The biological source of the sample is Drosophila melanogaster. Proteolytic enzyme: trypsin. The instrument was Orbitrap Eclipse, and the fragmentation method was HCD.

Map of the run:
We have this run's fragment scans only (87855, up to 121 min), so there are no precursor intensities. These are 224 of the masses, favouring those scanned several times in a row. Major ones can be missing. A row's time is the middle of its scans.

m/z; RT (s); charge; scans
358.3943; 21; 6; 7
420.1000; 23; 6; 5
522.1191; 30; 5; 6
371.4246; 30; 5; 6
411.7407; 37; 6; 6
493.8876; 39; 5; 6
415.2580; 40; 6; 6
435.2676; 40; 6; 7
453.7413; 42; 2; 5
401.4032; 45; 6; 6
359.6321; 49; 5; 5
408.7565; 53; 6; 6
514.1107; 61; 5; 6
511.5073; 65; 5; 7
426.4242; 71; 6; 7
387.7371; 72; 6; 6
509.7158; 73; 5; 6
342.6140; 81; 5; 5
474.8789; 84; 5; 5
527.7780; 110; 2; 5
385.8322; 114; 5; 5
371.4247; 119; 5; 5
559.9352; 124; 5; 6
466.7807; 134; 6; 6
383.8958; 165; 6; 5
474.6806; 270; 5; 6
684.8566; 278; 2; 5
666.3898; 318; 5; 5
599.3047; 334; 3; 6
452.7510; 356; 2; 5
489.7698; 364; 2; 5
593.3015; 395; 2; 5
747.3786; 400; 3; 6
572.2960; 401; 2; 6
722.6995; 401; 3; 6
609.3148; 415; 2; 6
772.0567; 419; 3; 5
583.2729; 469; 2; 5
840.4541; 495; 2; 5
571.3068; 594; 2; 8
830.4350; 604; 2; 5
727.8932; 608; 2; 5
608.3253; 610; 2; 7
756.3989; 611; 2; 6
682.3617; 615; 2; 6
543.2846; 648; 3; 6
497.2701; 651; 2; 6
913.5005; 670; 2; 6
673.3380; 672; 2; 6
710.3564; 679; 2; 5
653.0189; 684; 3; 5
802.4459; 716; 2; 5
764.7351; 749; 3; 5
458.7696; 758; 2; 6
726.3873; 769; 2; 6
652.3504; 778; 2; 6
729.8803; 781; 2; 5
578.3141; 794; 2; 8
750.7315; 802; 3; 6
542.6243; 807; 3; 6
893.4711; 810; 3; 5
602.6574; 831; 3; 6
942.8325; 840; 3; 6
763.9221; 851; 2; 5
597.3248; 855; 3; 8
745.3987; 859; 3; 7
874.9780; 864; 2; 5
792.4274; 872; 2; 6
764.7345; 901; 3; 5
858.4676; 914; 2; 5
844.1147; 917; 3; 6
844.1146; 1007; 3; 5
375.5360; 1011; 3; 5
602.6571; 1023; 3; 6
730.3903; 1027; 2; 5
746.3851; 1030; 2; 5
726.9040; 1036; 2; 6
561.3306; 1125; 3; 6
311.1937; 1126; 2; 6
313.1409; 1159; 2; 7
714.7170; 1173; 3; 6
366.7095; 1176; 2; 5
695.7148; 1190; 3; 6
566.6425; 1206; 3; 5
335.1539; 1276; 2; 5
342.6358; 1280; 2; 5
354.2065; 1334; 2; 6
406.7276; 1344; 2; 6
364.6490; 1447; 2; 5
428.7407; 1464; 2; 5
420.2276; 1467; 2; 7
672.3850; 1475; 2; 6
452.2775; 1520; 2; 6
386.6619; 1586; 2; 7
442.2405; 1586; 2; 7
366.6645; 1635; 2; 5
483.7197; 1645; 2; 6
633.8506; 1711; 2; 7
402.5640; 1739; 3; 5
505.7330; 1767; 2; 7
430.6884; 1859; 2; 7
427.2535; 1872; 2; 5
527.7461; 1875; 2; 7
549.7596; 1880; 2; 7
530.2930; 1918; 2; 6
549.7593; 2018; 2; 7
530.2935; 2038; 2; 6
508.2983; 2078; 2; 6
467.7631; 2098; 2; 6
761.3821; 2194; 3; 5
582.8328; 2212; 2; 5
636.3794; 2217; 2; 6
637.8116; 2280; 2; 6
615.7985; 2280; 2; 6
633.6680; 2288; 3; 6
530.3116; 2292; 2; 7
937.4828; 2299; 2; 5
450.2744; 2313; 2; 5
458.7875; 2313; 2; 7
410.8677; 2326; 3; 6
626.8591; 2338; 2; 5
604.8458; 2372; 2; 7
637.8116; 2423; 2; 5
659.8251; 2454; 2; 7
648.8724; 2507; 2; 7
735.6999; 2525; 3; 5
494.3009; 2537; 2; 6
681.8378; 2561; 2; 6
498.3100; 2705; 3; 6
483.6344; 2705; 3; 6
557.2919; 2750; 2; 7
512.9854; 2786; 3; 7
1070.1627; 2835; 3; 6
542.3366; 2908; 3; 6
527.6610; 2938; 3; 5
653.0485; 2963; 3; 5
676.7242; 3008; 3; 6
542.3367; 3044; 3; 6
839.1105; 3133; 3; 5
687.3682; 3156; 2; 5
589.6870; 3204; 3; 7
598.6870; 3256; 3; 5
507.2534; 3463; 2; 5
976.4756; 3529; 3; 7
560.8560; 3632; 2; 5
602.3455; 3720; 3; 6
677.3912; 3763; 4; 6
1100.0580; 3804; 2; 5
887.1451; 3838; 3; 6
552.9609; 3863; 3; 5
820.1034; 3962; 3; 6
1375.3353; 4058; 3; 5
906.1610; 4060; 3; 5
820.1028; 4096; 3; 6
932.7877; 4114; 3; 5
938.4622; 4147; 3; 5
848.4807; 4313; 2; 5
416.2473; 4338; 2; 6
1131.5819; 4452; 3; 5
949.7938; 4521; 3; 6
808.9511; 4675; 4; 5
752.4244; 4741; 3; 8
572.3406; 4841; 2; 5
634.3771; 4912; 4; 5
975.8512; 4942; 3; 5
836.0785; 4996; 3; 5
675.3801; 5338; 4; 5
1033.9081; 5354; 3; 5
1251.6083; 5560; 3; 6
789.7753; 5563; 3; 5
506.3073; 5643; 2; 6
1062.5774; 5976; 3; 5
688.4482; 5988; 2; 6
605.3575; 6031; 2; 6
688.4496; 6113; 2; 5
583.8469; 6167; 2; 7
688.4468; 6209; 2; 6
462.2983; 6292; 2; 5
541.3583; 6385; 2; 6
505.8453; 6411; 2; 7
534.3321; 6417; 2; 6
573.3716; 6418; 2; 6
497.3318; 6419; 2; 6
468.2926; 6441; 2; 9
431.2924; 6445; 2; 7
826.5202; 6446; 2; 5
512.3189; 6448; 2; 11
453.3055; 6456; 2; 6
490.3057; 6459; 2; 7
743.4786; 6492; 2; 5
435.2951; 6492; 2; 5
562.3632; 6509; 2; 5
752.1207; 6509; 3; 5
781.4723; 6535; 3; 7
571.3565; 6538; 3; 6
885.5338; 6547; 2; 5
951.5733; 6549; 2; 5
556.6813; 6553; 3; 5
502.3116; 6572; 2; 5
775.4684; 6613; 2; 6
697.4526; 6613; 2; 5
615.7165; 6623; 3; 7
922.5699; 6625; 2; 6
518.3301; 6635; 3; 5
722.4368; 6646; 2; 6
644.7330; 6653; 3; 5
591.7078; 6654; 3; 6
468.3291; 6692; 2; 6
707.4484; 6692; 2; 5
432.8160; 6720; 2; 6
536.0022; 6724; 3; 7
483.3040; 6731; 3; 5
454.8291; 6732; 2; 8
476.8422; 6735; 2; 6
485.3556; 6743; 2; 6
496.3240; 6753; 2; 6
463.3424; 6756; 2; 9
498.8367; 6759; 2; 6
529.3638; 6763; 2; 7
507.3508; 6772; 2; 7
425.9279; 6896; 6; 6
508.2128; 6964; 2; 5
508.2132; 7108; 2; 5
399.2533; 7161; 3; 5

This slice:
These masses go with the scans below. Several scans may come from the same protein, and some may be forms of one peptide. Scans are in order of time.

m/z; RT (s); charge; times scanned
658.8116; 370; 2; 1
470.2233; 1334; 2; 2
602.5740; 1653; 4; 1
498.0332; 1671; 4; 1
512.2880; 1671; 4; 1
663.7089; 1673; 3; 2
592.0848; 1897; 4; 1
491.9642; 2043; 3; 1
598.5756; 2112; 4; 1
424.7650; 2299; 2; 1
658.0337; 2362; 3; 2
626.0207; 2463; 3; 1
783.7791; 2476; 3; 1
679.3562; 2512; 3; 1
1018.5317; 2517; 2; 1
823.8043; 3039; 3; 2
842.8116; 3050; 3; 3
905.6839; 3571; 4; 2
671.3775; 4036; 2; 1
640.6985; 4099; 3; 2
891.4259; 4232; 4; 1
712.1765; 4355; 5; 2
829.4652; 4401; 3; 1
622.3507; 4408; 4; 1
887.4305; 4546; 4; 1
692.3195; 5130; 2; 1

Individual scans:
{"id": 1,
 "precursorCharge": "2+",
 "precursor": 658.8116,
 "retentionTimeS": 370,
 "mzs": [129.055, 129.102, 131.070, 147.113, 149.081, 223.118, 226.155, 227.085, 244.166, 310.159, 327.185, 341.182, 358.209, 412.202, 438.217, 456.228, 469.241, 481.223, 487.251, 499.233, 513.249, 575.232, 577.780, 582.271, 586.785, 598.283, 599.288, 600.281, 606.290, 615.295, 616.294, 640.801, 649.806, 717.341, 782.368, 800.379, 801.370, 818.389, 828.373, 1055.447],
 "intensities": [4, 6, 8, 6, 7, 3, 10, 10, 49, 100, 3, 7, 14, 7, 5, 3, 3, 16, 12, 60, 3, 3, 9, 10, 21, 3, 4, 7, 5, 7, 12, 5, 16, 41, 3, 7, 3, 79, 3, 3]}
Suggested sequence: SGK[Biotin]TTEENPK - probable
Source protein: Elongation factor 1-alpha 1 (eEF1alpha1, P08736)
Marked peaks:
ion	m/z
y1	147.113
y2	244.166
y3	358.209
y4	487.251
y5	616.294
y6	717.341
y7	818.389
y8++	586.785
y9++	615.295
b3	499.233
b4	600.281
y1-H2O	129.102
y2-H2O	226.155
y3-NH3	341.182
y4-H2O	469.241
y5-H2O	598.283
y7-H2O	800.379
y7-NH3	801.370
y8-H2O++	577.780
y9-H2O++	606.290
b3-H2O	481.223
b4-H2O	582.271
b8-H2O	1055.447
prec-H2O++	649.806
internal-GK[Biotin]	412.202
internal-K[Biotin]T-H2O	438.217
internal-K[Biotin]T	456.228
internal-GK[Biotin]T	513.249

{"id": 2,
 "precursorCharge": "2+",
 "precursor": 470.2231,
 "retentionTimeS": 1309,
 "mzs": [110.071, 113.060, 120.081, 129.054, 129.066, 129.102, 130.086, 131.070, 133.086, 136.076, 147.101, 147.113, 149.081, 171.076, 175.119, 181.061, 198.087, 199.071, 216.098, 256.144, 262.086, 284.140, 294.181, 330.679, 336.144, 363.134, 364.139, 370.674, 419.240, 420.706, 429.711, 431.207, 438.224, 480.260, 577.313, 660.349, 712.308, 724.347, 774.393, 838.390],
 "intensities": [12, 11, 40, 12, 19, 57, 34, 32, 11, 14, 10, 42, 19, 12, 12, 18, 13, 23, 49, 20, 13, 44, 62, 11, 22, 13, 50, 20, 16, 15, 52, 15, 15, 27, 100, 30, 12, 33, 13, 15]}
Suggested sequence: TNM[Oxidation]PWFK - secure
Source protein: Elongation factor 1-alpha 1 (eEF1alpha1, P08736)
Marked peaks:
ion	m/z
y1	147.113
y2	294.181
y3	480.260
y4	577.313
y5	724.347
y6	838.390
b2	216.098
b3	363.134
y1-H2O	129.102
y1-NH3	130.086
y5-CH4SO	660.349
y6-CH4SO	774.393
b2-H2O	198.087
b2-NH3	199.071
prec-CH4SO++	438.224
internal-PW-CO	256.144
internal-NM[Oxidation]	262.086
internal-PW	284.140
internal-PWF	431.207
immonium F	120.081

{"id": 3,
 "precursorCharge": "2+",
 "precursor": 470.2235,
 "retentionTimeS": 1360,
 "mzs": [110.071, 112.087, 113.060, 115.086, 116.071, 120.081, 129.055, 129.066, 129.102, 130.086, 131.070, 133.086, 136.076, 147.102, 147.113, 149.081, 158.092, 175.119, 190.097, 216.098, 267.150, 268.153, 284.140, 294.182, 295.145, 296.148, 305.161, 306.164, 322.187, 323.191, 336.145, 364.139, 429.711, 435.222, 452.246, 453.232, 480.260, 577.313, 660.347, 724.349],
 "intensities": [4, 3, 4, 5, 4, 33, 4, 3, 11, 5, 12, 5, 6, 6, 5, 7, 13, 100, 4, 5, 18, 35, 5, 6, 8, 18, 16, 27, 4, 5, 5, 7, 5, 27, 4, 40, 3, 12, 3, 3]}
Same precursor as scan 2. Shared peaks include scan 2's b2, y1, y2, y3, y4 and y5.
Suggested sequence: TNM[Oxidation]PWFK - probable
Source protein: Elongation factor 1-alpha 1 (eEF1alpha1, P08736)
Marked peaks:
ion	m/z
y1	147.113
y2	294.182
y3	480.260
y4	577.313
y5	724.349
b2	216.098
y1-H2O	129.102
y1-NH3	130.086
y5-CH4SO	660.347
immonium F	120.081

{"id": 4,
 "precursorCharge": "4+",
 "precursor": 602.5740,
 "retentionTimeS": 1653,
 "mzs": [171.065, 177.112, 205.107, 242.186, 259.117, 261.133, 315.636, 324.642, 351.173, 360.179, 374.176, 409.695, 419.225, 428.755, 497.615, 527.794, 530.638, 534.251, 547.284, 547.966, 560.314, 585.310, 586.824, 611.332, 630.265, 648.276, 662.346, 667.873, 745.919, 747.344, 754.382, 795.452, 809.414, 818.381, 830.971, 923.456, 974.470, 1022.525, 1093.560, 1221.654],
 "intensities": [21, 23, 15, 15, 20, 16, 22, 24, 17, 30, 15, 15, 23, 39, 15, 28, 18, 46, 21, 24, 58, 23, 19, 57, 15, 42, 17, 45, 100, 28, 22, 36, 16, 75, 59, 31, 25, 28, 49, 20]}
Suggested sequence: DM[Oxidation]RQTVAVGVIKAVNFKDASGGK - secure
Source protein: Elongation factor 1-alpha 1 (eEF1alpha1, P08736)
Marked peaks:
ion	m/z
y5	419.225
y6	534.251
y7	662.346
y8	809.414
y9	923.456
y10	1022.525
y11	1093.560
y11++	547.284
y12	1221.654
y12++	611.332
y13++	667.873
y15++	745.919
y15+++	497.615
y16++	795.452
y16+++	530.638
y17++	830.971
b5	648.276
b5++	324.642
b6	747.344
b6++	374.176
b7	818.381
b7++	409.695
b9	974.470
y6-NH3++	259.117
b5-H2O	630.265
b5-H2O++	315.636
b7-CH4SO	754.382
internal-IK	242.186

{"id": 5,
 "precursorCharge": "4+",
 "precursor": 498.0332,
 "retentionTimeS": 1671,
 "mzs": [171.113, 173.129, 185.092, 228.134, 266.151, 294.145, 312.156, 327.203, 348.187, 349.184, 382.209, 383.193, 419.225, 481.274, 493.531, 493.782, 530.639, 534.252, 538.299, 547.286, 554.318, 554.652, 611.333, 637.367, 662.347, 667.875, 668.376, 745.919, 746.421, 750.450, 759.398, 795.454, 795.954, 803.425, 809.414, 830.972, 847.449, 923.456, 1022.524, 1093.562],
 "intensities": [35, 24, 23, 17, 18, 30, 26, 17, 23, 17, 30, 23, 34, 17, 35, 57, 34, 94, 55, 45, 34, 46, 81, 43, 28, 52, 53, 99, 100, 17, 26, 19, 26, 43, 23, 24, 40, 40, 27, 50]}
Compared with scan 4, the neutral mass is about 418.16 Da lighter. Shared peaks include scan 4's y11, y11++, y12++, y13++, y15++, y16++, y16+++ and y17++.
Suggested sequence: QTVAVGVIKAVNFKDASGGK - secure
Source protein: Elongation factor 1-alpha 1 (eEF1alpha1, P08736)
Marked peaks:
ion	m/z
y4	348.187
y5	419.225
y6	534.252
y7	662.347
y8	809.414
y9	923.456
y10	1022.524
y11	1093.562
y11++	547.286
y12++	611.333
y13++	667.875
y15++	745.919
y16++	795.454
y16+++	530.639
y17++	830.972
y17+++	554.318
b3-NH3	312.156
b4-H2O	382.209
b4-NH3	383.193
b5-H2O	481.274
b6-H2O	538.299
b7-H2O	637.367
b8-H2O	750.450
prec-H2O++++	493.531
prec-NH3++++	493.782
internal-VA	171.113
internal-AVG	228.134
internal-VAVG	327.203
y17+++ 13C	554.652
y13++ 13C	668.376
y15++ 13C	746.421
y16++ 13C	795.954

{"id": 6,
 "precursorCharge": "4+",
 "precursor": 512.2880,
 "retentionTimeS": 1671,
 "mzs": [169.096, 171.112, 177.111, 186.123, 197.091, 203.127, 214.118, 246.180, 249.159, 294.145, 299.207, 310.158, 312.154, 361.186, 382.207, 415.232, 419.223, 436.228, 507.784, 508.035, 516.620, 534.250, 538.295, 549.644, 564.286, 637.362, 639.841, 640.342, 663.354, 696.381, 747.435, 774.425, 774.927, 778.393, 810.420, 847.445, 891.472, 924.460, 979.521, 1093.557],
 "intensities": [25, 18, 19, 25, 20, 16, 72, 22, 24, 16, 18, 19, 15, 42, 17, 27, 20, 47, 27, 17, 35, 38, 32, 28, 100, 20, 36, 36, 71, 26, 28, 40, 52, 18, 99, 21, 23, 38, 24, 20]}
Suggested sequence: QTVAVGVIK[Carbamidomethyl]AVNFKDASGGK - outside chance
Source protein: Elongation factor 1-alpha 1 (eEF1alpha1, P08736), if the peptide is right
Marked peaks:
ion	m/z
y5	419.223
y6	534.250
y11	1093.557
y12++	639.841
y13++	696.381
y15++	774.425
y15+++	516.620
y16+++	549.644
y2-H2O	186.123
b3-NH3	312.154
b4-H2O	382.207
b6-H2O	538.295
b7-H2O	637.362
prec-H2O++++	507.784
prec-NH3++++	508.035
internal-VNF	361.186
y12++ 13C	640.342
y15++ 13C	774.927

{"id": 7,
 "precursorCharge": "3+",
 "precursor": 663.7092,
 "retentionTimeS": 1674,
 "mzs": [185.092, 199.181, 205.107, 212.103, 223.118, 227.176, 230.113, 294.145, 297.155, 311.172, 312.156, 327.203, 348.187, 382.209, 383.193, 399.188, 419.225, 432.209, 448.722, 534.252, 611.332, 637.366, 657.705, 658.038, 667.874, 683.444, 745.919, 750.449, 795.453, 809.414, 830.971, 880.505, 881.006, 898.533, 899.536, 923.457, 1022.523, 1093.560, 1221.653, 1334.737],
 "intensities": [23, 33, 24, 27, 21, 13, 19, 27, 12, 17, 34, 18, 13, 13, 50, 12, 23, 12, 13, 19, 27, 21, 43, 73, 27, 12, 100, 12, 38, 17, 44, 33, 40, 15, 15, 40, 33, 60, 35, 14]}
The same neutral mass as scan 5, at another charge and at about the same time. Recurring here: that scan's y9, y10, y11, y12++, y13++, y15++, y16++ and y17++.
Suggested sequence: QTVAVGVIKAVNFKDASGGK - secure
Source protein: Elongation factor 1-alpha 1 (eEF1alpha1, P08736)
Marked peaks:
ion	m/z
y4	348.187
y5	419.225
y6	534.252
y8	809.414
y9	923.457
y10	1022.523
y11	1093.560
y12	1221.653
y12++	611.332
y13	1334.737
y13++	667.874
y15++	745.919
y16++	795.453
y17++	830.971
y18++	880.505
b2	230.113
b2-H2O	212.103
b3-H2O	311.172
b3-NH3	312.156
b4-H2O	382.209
b4-NH3	383.193
b7-H2O	637.366
b8-H2O	750.449
prec-H2O+++	657.705
prec-NH3+++	658.038
internal-VAVG	327.203
y18++ 13C	881.006

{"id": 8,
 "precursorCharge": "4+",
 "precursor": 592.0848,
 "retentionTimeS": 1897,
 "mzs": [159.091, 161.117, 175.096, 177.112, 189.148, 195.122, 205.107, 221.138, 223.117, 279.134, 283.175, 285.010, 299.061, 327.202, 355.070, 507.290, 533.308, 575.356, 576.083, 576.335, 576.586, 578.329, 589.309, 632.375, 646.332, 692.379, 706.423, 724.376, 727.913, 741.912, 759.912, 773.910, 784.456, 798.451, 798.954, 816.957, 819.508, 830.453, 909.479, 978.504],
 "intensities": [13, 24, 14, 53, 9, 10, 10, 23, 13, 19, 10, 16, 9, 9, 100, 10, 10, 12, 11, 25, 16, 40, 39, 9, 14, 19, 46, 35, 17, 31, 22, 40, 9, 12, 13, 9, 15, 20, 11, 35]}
Suggested sequence: FAVRDM[Oxidation]RQTVAVGVIKAVNFK - probable
Source protein: Elongation factor 1-alpha 1 (eEF1alpha1, P08736)
Marked peaks:
ion	m/z
y4	507.290
y5	578.329
y6	706.423
y7	819.508
b5	589.309
b11++	646.332
b13++	724.376
b14++	773.910
b15++	830.453
prec-CH4SO++++	576.083
internal-VAVG	327.202
prec-CH4SO++++ 13C	576.335
prec-CH4SO++++ 13C2	576.586

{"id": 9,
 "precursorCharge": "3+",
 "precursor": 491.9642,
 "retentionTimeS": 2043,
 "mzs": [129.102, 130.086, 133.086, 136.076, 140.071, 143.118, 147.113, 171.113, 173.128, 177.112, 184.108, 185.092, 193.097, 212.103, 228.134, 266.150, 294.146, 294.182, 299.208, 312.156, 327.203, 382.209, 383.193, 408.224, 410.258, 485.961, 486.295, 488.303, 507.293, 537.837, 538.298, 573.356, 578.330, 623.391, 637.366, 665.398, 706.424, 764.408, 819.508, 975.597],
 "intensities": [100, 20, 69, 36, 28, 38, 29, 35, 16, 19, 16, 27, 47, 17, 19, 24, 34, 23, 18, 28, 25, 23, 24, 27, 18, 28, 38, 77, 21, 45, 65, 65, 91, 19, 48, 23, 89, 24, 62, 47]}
Compared with scan 5, this peptide measures about 515.23 Da lighter. Moved by the same mass: that scan's y7 to 147.113 (y1 here), y8 to 294.182 (y2 here), y9 to 408.224 (y3 here), y10 to 507.293 (y4 here), y11 to 578.330 (y5 here).
Suggested sequence: QTVAVGVIKAVNFK - secure
Source protein: Elongation factor 1-alpha 1 (eEF1alpha1, P08736)
Marked peaks:
ion	m/z
y1	147.113
y2	294.182
y3	408.224
y4	507.293
y5	578.330
y6	706.424
y7	819.508
y7++	410.258
y9	975.597
y9++	488.303
y10++	537.837
y11++	573.356
y1-H2O	129.102
y1-NH3	130.086
b2-H2O	212.103
b3-NH3	312.156
b4-H2O	382.209
b4-NH3	383.193
b6-H2O	538.298
b7-H2O	637.366
prec-H2O+++	485.961
internal-VA-CO	143.118
internal-VA	171.113
internal-AVG	228.134
internal-KAV	299.208
internal-VAVG	327.203
prec-H2O+++ 13C	486.295

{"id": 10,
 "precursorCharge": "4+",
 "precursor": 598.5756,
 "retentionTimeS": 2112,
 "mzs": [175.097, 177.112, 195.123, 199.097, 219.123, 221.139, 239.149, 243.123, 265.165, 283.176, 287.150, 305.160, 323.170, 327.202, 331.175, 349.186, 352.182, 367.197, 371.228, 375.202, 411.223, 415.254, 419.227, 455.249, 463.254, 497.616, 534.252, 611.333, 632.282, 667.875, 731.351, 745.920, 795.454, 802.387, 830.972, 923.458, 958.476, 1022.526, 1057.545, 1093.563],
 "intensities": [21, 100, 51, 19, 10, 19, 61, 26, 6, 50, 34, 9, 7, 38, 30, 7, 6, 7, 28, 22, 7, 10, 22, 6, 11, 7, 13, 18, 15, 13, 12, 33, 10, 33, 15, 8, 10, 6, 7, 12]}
Against scan 4, the neutral mass is about 15.99 Da lighter. The peaks in common include that scan's y10, y11, y12++, y13++, y15++, y15+++, y16++ and y17++. Shifted by that mass: scan 4's b5 to 632.282, b6 to 731.351, b7 to 802.387, b9 to 958.476.
Suggested sequence: DMRQTVAVGVIKAVNFKDASGGK - secure
Source protein: Elongation factor 1-alpha 1 (eEF1alpha1, P08736)
Marked peaks:
ion	m/z
y5	419.227
y6	534.252
y9	923.458
y10	1022.526
y11	1093.563
y12++	611.333
y13++	667.875
y15++	745.920
y15+++	497.616
y16++	795.454
y17++	830.972
b5	632.282
b6	731.351
b7	802.387
b9	958.476
b10	1057.545
internal-VAVG	327.202
internal-TVAV	371.228

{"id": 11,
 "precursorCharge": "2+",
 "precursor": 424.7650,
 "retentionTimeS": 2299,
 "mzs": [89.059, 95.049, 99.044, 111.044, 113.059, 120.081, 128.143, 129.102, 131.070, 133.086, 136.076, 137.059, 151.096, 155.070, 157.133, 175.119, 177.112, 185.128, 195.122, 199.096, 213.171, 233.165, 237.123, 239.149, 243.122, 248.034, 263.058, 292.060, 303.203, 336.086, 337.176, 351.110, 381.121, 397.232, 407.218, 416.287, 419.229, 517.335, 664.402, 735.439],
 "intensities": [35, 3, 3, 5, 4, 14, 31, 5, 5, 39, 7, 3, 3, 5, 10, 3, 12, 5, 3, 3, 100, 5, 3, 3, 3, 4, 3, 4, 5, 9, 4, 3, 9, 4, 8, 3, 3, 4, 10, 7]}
Suggested sequence: LAFTLGVK - probable
Source protein: Elongation factor 1-alpha 1 (eEF1alpha1, P08736) (or a close relative)
Marked peaks:
ion	m/z
y3	303.203
y4	416.287
y5	517.335
y6	664.402
y7	735.439
b2	185.128
y1-H2O	129.102
a2	157.133
immonium F	120.081

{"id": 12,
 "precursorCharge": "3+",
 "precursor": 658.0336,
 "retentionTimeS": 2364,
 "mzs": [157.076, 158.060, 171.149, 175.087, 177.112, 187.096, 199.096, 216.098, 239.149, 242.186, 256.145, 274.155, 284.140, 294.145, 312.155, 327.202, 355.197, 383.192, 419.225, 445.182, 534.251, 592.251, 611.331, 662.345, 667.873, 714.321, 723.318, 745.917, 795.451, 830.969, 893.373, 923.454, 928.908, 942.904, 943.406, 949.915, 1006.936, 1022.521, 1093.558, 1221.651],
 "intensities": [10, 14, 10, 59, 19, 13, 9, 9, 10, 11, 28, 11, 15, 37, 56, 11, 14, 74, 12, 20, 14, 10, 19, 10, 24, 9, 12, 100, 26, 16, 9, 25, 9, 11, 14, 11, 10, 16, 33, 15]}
Against scan 5, the neutral mass is about 17.02 Da lighter. Shared peaks include that scan's y9, y10, y11, y12++, y13++, y15++, y16++ and y17++.
Suggested sequence: [Gln->pyro-Glu]-QTVAVGVIKAVNFKDASGGK - secure
Source protein: Elongation factor 1-alpha 1 (eEF1alpha1, P08736)
Marked peaks:
ion	m/z
y5	419.225
y6	534.251
y7	662.345
y9	923.454
y10	1022.521
y11	1093.558
y12	1221.651
y12++	611.331
y13++	667.873
y15++	745.917
y16++	795.451
y17++	830.969
b3	312.155
b4	383.192
b3-H2O	294.145
a4	355.197
internal-ASG	216.098
internal-IK	242.186
internal-VAVG	327.202

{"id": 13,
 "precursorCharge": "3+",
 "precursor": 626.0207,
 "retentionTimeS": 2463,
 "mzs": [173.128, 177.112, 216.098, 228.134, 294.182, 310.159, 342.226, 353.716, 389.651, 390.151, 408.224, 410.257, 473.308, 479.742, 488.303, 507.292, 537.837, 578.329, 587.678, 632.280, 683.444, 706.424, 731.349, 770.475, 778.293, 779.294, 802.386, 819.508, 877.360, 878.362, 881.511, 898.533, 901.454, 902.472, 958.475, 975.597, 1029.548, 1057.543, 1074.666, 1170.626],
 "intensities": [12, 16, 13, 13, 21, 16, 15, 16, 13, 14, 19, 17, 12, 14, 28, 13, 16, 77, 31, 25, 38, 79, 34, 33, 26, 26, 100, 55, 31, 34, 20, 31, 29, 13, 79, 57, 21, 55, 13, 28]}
Relative to scan 9, this peptide measures about 402.17 Da heavier. Shared peaks include scan 9's y4, y5, y6, y7, y7++, y9, y9++ and y10++.
Suggested sequence: DMRQTVAVGVIKAVNFK - secure
Source protein: Elongation factor 1-alpha 1 (eEF1alpha1, P08736)
Marked peaks:
ion	m/z
y2	294.182
y3	408.224
y4	507.292
y5	578.329
y6	706.424
y6++	353.716
y7	819.508
y7++	410.257
y9	975.597
y9++	488.303
y10	1074.666
y10++	537.837
y16+++	587.678
b5	632.280
b6	731.349
b7	802.386
b8	901.454
b9	958.475
b9++	479.742
b10	1057.543
b11	1170.626
a10	1029.548
internal-AVG	228.134

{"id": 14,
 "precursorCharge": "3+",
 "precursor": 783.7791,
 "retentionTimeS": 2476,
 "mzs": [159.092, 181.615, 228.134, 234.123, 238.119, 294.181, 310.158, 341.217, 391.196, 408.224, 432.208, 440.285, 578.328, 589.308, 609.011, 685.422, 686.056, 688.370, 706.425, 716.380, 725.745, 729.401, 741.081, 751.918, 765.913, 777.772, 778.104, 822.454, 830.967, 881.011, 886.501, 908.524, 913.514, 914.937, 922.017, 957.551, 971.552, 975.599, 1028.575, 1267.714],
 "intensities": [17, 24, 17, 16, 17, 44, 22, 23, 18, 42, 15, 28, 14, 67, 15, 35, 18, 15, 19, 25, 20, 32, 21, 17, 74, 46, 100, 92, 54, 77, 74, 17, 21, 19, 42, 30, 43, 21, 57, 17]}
Relative to scan 8, the neutral mass is about 15.99 Da lighter. Shared peaks include scan 8's b5, y5 and y6. Shifted by that mass, divided by the ion's charge: that scan's b13++ to 716.380, b14++ to 765.913, b15++ to 822.454.
Suggested sequence: FAVRDMRQTVAVGVIKAVNFK - probable
Source protein: Elongation factor 1-alpha 1 (eEF1alpha1, P08736)
Marked peaks:
ion	m/z
y2	294.181
y3	408.224
y5	578.328
y6	706.425
y9	975.599
y16++	881.011
b5	589.308
b13++	716.380
b14++	765.913
b15++	822.454
b16++	886.501
b17++	922.017
b18++	971.552
b19++	1028.575
y3-NH3	391.196
b17-NH3++	913.514
prec-H2O+++	777.772
prec-NH3+++	778.104
internal-AVG	228.134

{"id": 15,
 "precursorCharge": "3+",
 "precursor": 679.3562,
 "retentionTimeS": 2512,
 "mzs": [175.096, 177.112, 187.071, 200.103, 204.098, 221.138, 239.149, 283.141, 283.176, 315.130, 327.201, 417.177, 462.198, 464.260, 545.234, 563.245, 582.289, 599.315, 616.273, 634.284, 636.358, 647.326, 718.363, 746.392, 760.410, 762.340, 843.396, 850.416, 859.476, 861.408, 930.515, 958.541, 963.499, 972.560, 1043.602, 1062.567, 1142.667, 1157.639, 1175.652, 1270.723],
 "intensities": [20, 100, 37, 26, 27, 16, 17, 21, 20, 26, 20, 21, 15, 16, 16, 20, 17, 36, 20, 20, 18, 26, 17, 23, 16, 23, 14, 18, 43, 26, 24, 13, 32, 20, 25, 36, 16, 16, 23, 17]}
Suggested sequence: GAADFTAQVIVLNHPGQIAN - secure
Source protein: Elongation factor 1-alpha 1 (eEF1alpha1, P08736) (or a close relative)
Marked peaks:
ion	m/z
y2	204.098
y6	599.315
y8	850.416
y9	963.499
y10	1062.567
y11	1175.652
b3	200.103
b4	315.130
b5	462.198
b6	563.245
b7	634.284
b8	762.340
b9	861.408
y2-NH3	187.071
y6-NH3	582.289
b6-H2O	545.234
b7-H2O	616.273
b9-H2O	843.396
internal-PGQ	283.141
internal-VLN	327.201
internal-VLNH	464.260

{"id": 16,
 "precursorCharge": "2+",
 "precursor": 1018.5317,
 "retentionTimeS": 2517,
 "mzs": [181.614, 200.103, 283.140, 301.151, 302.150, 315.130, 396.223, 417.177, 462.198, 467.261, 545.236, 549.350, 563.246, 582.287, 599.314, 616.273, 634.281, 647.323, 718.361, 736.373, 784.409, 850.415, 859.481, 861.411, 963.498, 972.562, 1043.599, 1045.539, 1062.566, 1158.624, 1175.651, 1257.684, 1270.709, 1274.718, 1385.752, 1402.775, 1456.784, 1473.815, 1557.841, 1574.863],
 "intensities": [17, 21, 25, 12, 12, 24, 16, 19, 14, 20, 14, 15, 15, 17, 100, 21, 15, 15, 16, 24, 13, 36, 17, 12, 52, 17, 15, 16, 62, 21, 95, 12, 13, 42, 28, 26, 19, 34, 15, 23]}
Same neutral mass as scan 15, in a different charge state and at about the same time. Recurring here: that scan's b6, b7, b9, y6, y8, y9, y10 and y11.
Suggested sequence: GAADFTAQVIVLNHPGQIAN - secure
Source protein: Elongation factor 1-alpha 1 (eEF1alpha1, P08736) (or a close relative)
Marked peaks:
ion	m/z
y6	599.314
y7	736.373
y8	850.415
y9	963.498
y10	1062.566
y11	1175.651
y12	1274.718
y13	1402.775
y14	1473.815
y15	1574.863
b3	200.103
b4	315.130
b5	462.198
b6	563.246
b7	634.281
b9	861.411
y6-NH3	582.287
y10-NH3	1045.539
y11-NH3	1158.624
y12-NH3	1257.684
y13-NH3	1385.752
y14-NH3	1456.784
y15-NH3	1557.841
b6-H2O	545.236
b7-H2O	616.273
internal-PGQ	283.140
internal-TAQ	301.151
internal-PGQI	396.223
internal-PGQIA	467.261

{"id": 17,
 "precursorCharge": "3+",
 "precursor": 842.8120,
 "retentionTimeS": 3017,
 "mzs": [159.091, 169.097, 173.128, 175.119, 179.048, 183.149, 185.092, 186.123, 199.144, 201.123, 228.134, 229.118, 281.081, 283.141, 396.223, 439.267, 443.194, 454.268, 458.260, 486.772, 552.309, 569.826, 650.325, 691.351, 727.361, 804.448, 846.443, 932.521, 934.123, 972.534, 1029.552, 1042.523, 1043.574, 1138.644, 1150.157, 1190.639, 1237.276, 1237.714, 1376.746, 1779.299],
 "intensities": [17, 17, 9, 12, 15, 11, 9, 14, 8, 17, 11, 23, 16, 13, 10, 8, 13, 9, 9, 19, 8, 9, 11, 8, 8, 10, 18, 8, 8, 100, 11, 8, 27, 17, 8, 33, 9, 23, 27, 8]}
Suggested sequence: VETGVLK[Carbamidomethyl]PGTVVVFAPANITTEVK - outside chance
Source protein: Elongation factor 1-alpha 1 (eEF1alpha1, P08736), if the peptide is right
Marked peaks:
ion	m/z
y7	804.448
y9	972.534
y9++	486.772
y10	1043.574
y11	1190.639
b2	229.118
b11	1138.644
b11++	569.826
b12	1237.714
y4-H2O	458.260
a2	201.123
internal-AP	169.097
internal-VV	199.144
internal-NI	228.134
internal-PAN	283.141
internal-PANI	396.223
internal-PGTVV	454.268

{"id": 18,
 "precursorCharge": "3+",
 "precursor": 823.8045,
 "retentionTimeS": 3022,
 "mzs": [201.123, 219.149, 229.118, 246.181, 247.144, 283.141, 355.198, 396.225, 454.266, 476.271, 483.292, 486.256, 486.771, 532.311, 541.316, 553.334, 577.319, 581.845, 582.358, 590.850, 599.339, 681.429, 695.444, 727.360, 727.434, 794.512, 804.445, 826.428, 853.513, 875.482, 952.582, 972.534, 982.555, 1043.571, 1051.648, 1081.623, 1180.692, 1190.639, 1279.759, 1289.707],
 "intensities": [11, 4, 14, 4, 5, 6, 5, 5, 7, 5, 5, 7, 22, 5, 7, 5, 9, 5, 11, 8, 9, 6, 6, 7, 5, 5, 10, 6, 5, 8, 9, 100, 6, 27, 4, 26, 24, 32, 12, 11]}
Suggested sequence: VETGVLKPGTVVVFAPANITTEVK - secure
Source protein: Elongation factor 1-alpha 1 (eEF1alpha1, P08736)
Marked peaks:
ion	m/z
y2	246.181
y4	476.271
y5	577.319
y7	804.445
y8	875.482
y9	972.534
y9++	486.771
y10	1043.571
y11	1190.639
y12	1289.707
b2	229.118
b5	486.256
b6	599.339
b7	727.434
b10	982.555
b11	1081.623
b11++	541.316
b12	1180.692
b12++	590.850
b13	1279.759
b11-H2O++	532.311
b12-H2O++	581.845
a2	201.123
internal-VF-CO	219.149
internal-VF	247.144
internal-PAN	283.141
internal-PGTV	355.198
internal-PANI	396.225
internal-PGTVV	454.266
internal-PGTVVV	553.334

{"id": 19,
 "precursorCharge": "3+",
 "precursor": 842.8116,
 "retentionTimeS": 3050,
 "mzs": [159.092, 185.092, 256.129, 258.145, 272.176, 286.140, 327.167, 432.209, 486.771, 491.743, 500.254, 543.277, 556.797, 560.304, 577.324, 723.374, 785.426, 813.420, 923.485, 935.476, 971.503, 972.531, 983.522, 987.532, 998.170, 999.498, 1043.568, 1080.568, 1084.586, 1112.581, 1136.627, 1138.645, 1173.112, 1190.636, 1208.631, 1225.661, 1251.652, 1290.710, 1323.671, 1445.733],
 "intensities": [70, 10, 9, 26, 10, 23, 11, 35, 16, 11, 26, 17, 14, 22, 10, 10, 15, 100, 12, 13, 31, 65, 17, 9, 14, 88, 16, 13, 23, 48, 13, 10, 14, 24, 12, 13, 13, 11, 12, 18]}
Suggested sequence: [Carbamidomethyl]-VETGVLKPGTVVVFAPANITTEVK - outside chance
Source protein: Elongation factor 1-alpha 1 (eEF1alpha1, P08736), if the peptide is right
Marked peaks:
ion	m/z
y5	577.324
y9	972.531
y9++	486.771
y10	1043.568
y11	1190.636
b2	286.140
b5	543.277
b11	1138.645
a2	258.145
internal-PGT	256.129

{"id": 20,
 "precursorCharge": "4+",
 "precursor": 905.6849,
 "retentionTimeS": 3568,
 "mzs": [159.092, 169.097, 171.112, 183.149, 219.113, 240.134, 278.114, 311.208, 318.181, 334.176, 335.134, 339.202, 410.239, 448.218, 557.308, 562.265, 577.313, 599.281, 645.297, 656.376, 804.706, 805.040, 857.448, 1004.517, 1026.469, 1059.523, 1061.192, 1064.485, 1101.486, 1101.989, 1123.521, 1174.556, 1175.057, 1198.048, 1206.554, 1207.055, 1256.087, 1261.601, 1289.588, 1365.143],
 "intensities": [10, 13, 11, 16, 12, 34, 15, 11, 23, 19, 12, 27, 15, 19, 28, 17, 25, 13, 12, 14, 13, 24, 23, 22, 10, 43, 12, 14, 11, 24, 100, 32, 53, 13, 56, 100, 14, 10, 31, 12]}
Suggested sequence: unidentified

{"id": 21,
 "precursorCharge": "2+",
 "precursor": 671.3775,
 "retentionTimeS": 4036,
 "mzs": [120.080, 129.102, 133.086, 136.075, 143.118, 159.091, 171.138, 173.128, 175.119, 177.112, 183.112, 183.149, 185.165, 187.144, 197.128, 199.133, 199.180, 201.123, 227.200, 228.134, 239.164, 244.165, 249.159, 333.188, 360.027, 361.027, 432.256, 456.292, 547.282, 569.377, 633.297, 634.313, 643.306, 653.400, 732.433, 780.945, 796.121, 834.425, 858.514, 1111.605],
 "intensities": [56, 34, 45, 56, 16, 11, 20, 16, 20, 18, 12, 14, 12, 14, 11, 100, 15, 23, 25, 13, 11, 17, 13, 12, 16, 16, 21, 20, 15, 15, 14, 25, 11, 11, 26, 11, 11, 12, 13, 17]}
Suggested sequence: none found

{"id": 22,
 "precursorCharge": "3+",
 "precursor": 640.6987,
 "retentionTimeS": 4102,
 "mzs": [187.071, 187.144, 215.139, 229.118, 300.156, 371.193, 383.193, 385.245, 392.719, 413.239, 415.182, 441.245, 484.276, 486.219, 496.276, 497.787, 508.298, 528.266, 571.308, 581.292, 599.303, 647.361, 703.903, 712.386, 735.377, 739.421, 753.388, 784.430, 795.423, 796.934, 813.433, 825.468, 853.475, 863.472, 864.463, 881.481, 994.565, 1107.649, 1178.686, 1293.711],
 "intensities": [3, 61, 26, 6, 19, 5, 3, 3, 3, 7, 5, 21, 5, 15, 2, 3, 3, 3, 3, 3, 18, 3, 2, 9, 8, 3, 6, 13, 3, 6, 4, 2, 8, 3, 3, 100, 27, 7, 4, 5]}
Suggested sequence: TLIDALDAILPPARPTDK - secure
Source protein: Elongation factor 1-alpha 1 (eEF1alpha1, P08736)
Marked peaks:
ion	m/z
y7	784.430
y7++	392.719
y8	881.481
y8++	441.245
y9	994.565
y9++	497.787
y10	1107.649
y11	1178.686
y12	1293.711
y12++	647.361
y13++	703.903
y14++	739.421
y15++	796.934
y16++	853.475
b2	215.139
b8	813.433
y8-H2O	863.472
y8-NH3	864.463
b5-H2O	496.276
b8-H2O	795.423
a2	187.144
internal-DA	187.071
internal-ID	229.118
internal-IDA	300.156
internal-ALDA	371.193
internal-LIDA	413.239
internal-DALD	415.182

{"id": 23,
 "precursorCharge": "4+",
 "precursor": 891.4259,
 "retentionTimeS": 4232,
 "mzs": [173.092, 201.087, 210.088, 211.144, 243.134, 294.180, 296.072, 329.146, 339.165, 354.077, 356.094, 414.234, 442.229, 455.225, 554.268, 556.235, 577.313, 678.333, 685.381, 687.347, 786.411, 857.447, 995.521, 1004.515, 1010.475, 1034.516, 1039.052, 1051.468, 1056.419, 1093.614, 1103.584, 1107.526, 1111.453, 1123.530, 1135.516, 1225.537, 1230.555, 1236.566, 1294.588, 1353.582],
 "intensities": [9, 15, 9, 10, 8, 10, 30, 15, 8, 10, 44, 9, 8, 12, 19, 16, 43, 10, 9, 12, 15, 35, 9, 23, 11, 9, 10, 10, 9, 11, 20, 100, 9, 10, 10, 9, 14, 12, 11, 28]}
Suggested sequence: IGYNPAAVAFVPISGWHGDNM[Oxidation]LEPSTNMPWFK - probable
Source protein: Elongation factor 1-alpha 1 (eEF1alpha1, P08736)
Marked peaks:
ion	m/z
y2	294.180
y4	577.313
y8	1010.475
y9	1107.526
y9++	554.268
y10	1236.566
y21++	1230.555
b7	687.347
b8	786.411
b9	857.447
b10	1004.515
b11	1103.584
internal-PI	211.144
internal-LE	243.134
internal-PISGWH	678.333

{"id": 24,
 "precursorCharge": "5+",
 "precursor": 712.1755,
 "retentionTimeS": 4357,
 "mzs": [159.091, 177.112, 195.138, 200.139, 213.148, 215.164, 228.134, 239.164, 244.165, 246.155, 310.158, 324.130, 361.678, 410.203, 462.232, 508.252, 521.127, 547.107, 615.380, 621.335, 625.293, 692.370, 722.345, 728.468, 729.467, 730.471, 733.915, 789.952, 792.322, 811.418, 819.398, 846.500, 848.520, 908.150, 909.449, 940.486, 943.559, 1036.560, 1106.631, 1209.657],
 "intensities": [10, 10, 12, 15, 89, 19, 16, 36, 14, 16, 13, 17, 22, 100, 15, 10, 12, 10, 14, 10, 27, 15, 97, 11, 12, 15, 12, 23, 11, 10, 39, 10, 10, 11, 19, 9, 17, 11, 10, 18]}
Suggested sequence: [Carbamidomethyl]-EHALLAFTLGVKQLIVGVNKMDSSEPPYSEAR - outside chance / EH[Carbamidomethyl]ALLAFTLGVKQLIVGVNKMDSSEPPYSEAR - outside chance
Source protein: Elongation factor 1-alpha 1 (eEF1alpha1, P08736), if the peptide is right
Marked peaks for the first candidate:
ion	m/z
y2	246.155
y4	462.232
y5	625.293
y6	722.345
y6++	361.678
y7	819.398
y7++	410.203
b2	324.130
b4	508.252
b5	621.335
b6	692.370
b8	940.486
b11	1209.657
b14++	789.952
b15++	846.500

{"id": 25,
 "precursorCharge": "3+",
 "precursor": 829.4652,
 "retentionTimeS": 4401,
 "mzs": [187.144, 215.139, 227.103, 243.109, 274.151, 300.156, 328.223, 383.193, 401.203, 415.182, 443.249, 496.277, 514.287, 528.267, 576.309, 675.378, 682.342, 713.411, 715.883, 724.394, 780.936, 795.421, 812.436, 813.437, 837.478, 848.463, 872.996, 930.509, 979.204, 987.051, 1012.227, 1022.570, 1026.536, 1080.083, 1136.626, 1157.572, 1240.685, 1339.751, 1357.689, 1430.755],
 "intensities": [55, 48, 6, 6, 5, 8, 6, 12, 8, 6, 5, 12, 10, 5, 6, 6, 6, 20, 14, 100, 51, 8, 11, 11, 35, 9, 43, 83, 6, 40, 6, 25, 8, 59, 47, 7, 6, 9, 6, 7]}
Relative to scan 22, the neutral mass is about 566.30 Da heavier. Shared peaks include that scan's b2 and b8. Moved by the same mass, divided by the ion's charge: that scan's y8++ to 724.394 (y11++ here), y9++ to 780.936 (y12++ here), y12++ to 930.509 (y15++ here), y13++ to 987.051 (y16++ here), y14++ to 1022.570 (y17++ here).
Suggested sequence: TLIDALDAILPPARPTDK[Biotin]ALR - probable
Source protein: Elongation factor 1-alpha 1 (eEF1alpha1, P08736)
Marked peaks:
ion	m/z
y4	713.411
y7	1026.536
y11++	724.394
y12++	780.936
y13++	837.478
y14++	872.996
y15++	930.509
y16++	987.051
y17++	1022.570
y18++	1080.083
y19++	1136.626
b2	215.139
b3	328.223
b4	443.249
b5	514.287
b8	813.437
y11-NH3	1430.755
y11-NH3++	715.883
b5-H2O	496.277
b8-H2O	795.421
a2	187.144
internal-IDA	300.156
internal-DALD	415.182

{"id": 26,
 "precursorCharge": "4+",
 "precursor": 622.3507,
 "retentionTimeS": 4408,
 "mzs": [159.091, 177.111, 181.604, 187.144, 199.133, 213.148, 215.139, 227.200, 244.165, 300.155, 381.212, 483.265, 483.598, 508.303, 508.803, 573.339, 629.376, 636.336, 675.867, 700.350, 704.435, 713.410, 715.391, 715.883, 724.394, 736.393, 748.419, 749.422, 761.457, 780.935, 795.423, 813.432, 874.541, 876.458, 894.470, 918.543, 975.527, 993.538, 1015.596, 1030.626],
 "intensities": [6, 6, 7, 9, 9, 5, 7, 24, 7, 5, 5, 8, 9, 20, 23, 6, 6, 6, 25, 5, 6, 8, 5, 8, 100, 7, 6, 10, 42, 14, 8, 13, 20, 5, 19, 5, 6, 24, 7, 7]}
Suggested sequence: TLIDALDAILPPARPTDK[Biotin]ALR - outside chance
Source protein: Elongation factor 1-alpha 1 (eEF1alpha1, P08736), if the peptide is right
Marked peaks:
ion	m/z
y4	713.410
y10++	675.867
y11++	724.394
y11+++	483.265
y12++	780.935
b2	215.139
b8	813.432
y11-H2O++	715.391
y11-NH3++	715.883
b8-H2O	795.423
a2	187.144
internal-IDA	300.155
y11+++ 13C	483.598

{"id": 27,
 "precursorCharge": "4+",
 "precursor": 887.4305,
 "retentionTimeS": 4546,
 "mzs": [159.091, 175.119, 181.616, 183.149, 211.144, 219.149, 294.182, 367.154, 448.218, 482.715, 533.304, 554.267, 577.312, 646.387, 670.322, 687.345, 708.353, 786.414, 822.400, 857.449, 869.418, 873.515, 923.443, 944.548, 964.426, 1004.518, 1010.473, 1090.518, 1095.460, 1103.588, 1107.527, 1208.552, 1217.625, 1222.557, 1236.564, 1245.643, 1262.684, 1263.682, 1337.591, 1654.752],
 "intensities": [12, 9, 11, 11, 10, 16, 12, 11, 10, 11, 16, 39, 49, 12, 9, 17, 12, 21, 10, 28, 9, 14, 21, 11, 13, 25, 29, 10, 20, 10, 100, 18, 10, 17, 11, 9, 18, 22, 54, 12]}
Relative to scan 23, this peptide measures about 15.98 Da lighter. Shared peaks include scan 23's b10, b11, y2, y4, y8, y9, y9++ and y10. Moved by the same mass, divided by the ion's charge: scan 23's y21++ to 1222.557.
Suggested sequence: IGYNPAAVAFVPISGWHGDNMLEPSTNMPWFK - probable
Source protein: Elongation factor 1-alpha 1 (eEF1alpha1, P08736)
Marked peaks:
ion	m/z
y2	294.182
y4	577.312
y5	708.353
y6	822.400
y7	923.443
y8	1010.473
y9	1107.527
y9++	554.267
y10	1236.564
y21++	1222.557
b4	448.218
b7	687.345
b8	786.414
b9	857.449
b10	1004.518
b11	1103.588
b7-NH3	670.322
internal-PI-CO	183.149
internal-PI	211.144
immonium W	159.091

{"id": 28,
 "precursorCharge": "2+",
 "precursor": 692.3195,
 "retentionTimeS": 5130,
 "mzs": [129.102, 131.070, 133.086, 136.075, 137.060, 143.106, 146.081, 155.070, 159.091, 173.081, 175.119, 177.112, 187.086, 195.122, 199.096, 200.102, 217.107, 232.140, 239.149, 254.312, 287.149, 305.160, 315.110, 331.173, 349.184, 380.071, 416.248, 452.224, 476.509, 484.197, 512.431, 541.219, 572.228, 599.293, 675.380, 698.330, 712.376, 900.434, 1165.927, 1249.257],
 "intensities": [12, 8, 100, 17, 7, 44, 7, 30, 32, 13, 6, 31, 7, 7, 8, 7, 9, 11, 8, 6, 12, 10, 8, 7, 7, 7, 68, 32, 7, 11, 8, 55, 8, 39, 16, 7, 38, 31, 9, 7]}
Suggested sequence: [Gln->pyro-Glu]-QWWGMLFGYGR - secure
Source protein: Protein valois (vls, Q9VIP8)
Marked peaks:
ion	m/z
y1	175.119
y2	232.140
y4	452.224
y5	599.293
y6	712.376
y8	900.434
b3	484.197
b4	541.219
immonium Y	136.075
immonium W	159.091

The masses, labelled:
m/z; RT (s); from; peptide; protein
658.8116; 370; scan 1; SGK[Biotin]TTEENPK; eEF1alpha1
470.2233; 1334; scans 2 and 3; TNM[Oxidation]PWFK; eEF1alpha1
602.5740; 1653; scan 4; DM[Oxidation]RQTVAVGVIKAVNFKDASGGK; eEF1alpha1
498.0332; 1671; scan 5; QTVAVGVIKAVNFKDASGGK; eEF1alpha1
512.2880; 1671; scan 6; QTVAVGVIK[Carbamidomethyl]AVNFKDASGGK (only a guess); eEF1alpha1, if the peptide is right
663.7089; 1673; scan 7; QTVAVGVIKAVNFKDASGGK; eEF1alpha1
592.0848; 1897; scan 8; FAVRDM[Oxidation]RQTVAVGVIKAVNFK; eEF1alpha1
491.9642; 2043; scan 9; QTVAVGVIKAVNFK; eEF1alpha1
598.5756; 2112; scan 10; DMRQTVAVGVIKAVNFKDASGGK; eEF1alpha1
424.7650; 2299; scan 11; LAFTLGVK; eEF1alpha1 (or a close relative)
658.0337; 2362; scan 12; [Gln->pyro-Glu]-QTVAVGVIKAVNFKDASGGK; eEF1alpha1
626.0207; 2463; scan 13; DMRQTVAVGVIKAVNFK; eEF1alpha1
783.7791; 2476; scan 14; FAVRDMRQTVAVGVIKAVNFK; eEF1alpha1
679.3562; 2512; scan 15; GAADFTAQVIVLNHPGQIAN; eEF1alpha1 (or a close relative)
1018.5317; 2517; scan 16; GAADFTAQVIVLNHPGQIAN; eEF1alpha1 (or a close relative)
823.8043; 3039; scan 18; VETGVLKPGTVVVFAPANITTEVK; eEF1alpha1
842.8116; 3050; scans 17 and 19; [Carbamidomethyl]-VETGVLKPGTVVVFAPANITTEVK (only a guess); eEF1alpha1, if the peptide is right
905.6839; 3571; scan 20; no label; -
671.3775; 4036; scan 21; no label; -
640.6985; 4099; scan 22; TLIDALDAILPPARPTDK; eEF1alpha1
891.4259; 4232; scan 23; IGYNPAAVAFVPISGWHGDNM[Oxidation]LEPSTNMPWFK; eEF1alpha1
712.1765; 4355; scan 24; [Carbamidomethyl]-EHALLAFTLGVKQLIVGVNKMDSSEPPYSEAR (only a guess); eEF1alpha1, if the peptide is right
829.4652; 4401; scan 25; TLIDALDAILPPARPTDK[Biotin]ALR; eEF1alpha1
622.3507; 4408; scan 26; TLIDALDAILPPARPTDK[Biotin]ALR (only a guess); eEF1alpha1, if the peptide is right
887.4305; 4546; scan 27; IGYNPAAVAFVPISGWHGDNMLEPSTNMPWFK; eEF1alpha1
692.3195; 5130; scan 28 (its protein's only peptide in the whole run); [Gln->pyro-Glu]-QWWGMLFGYGR; vls (rests on one peptide)

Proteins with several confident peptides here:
- Scans 1, 2, 3, 4, 5, 7, 8, 9, 10, 11, 12, 13, 14, 15, 16, 18, 22, 23, 25 and 27: 13 peptides of Elongation factor 1-alpha 1 (eEF1alpha1, P08736). These scans cover residues 139-146, 181-212, 227-247, 267-290, 336-355, 383-392 and 424-450 of its 463 residues. 2 of the peptides could also come from a close relative. Scans 6, 17, 19, 24 and 26 may belong here too.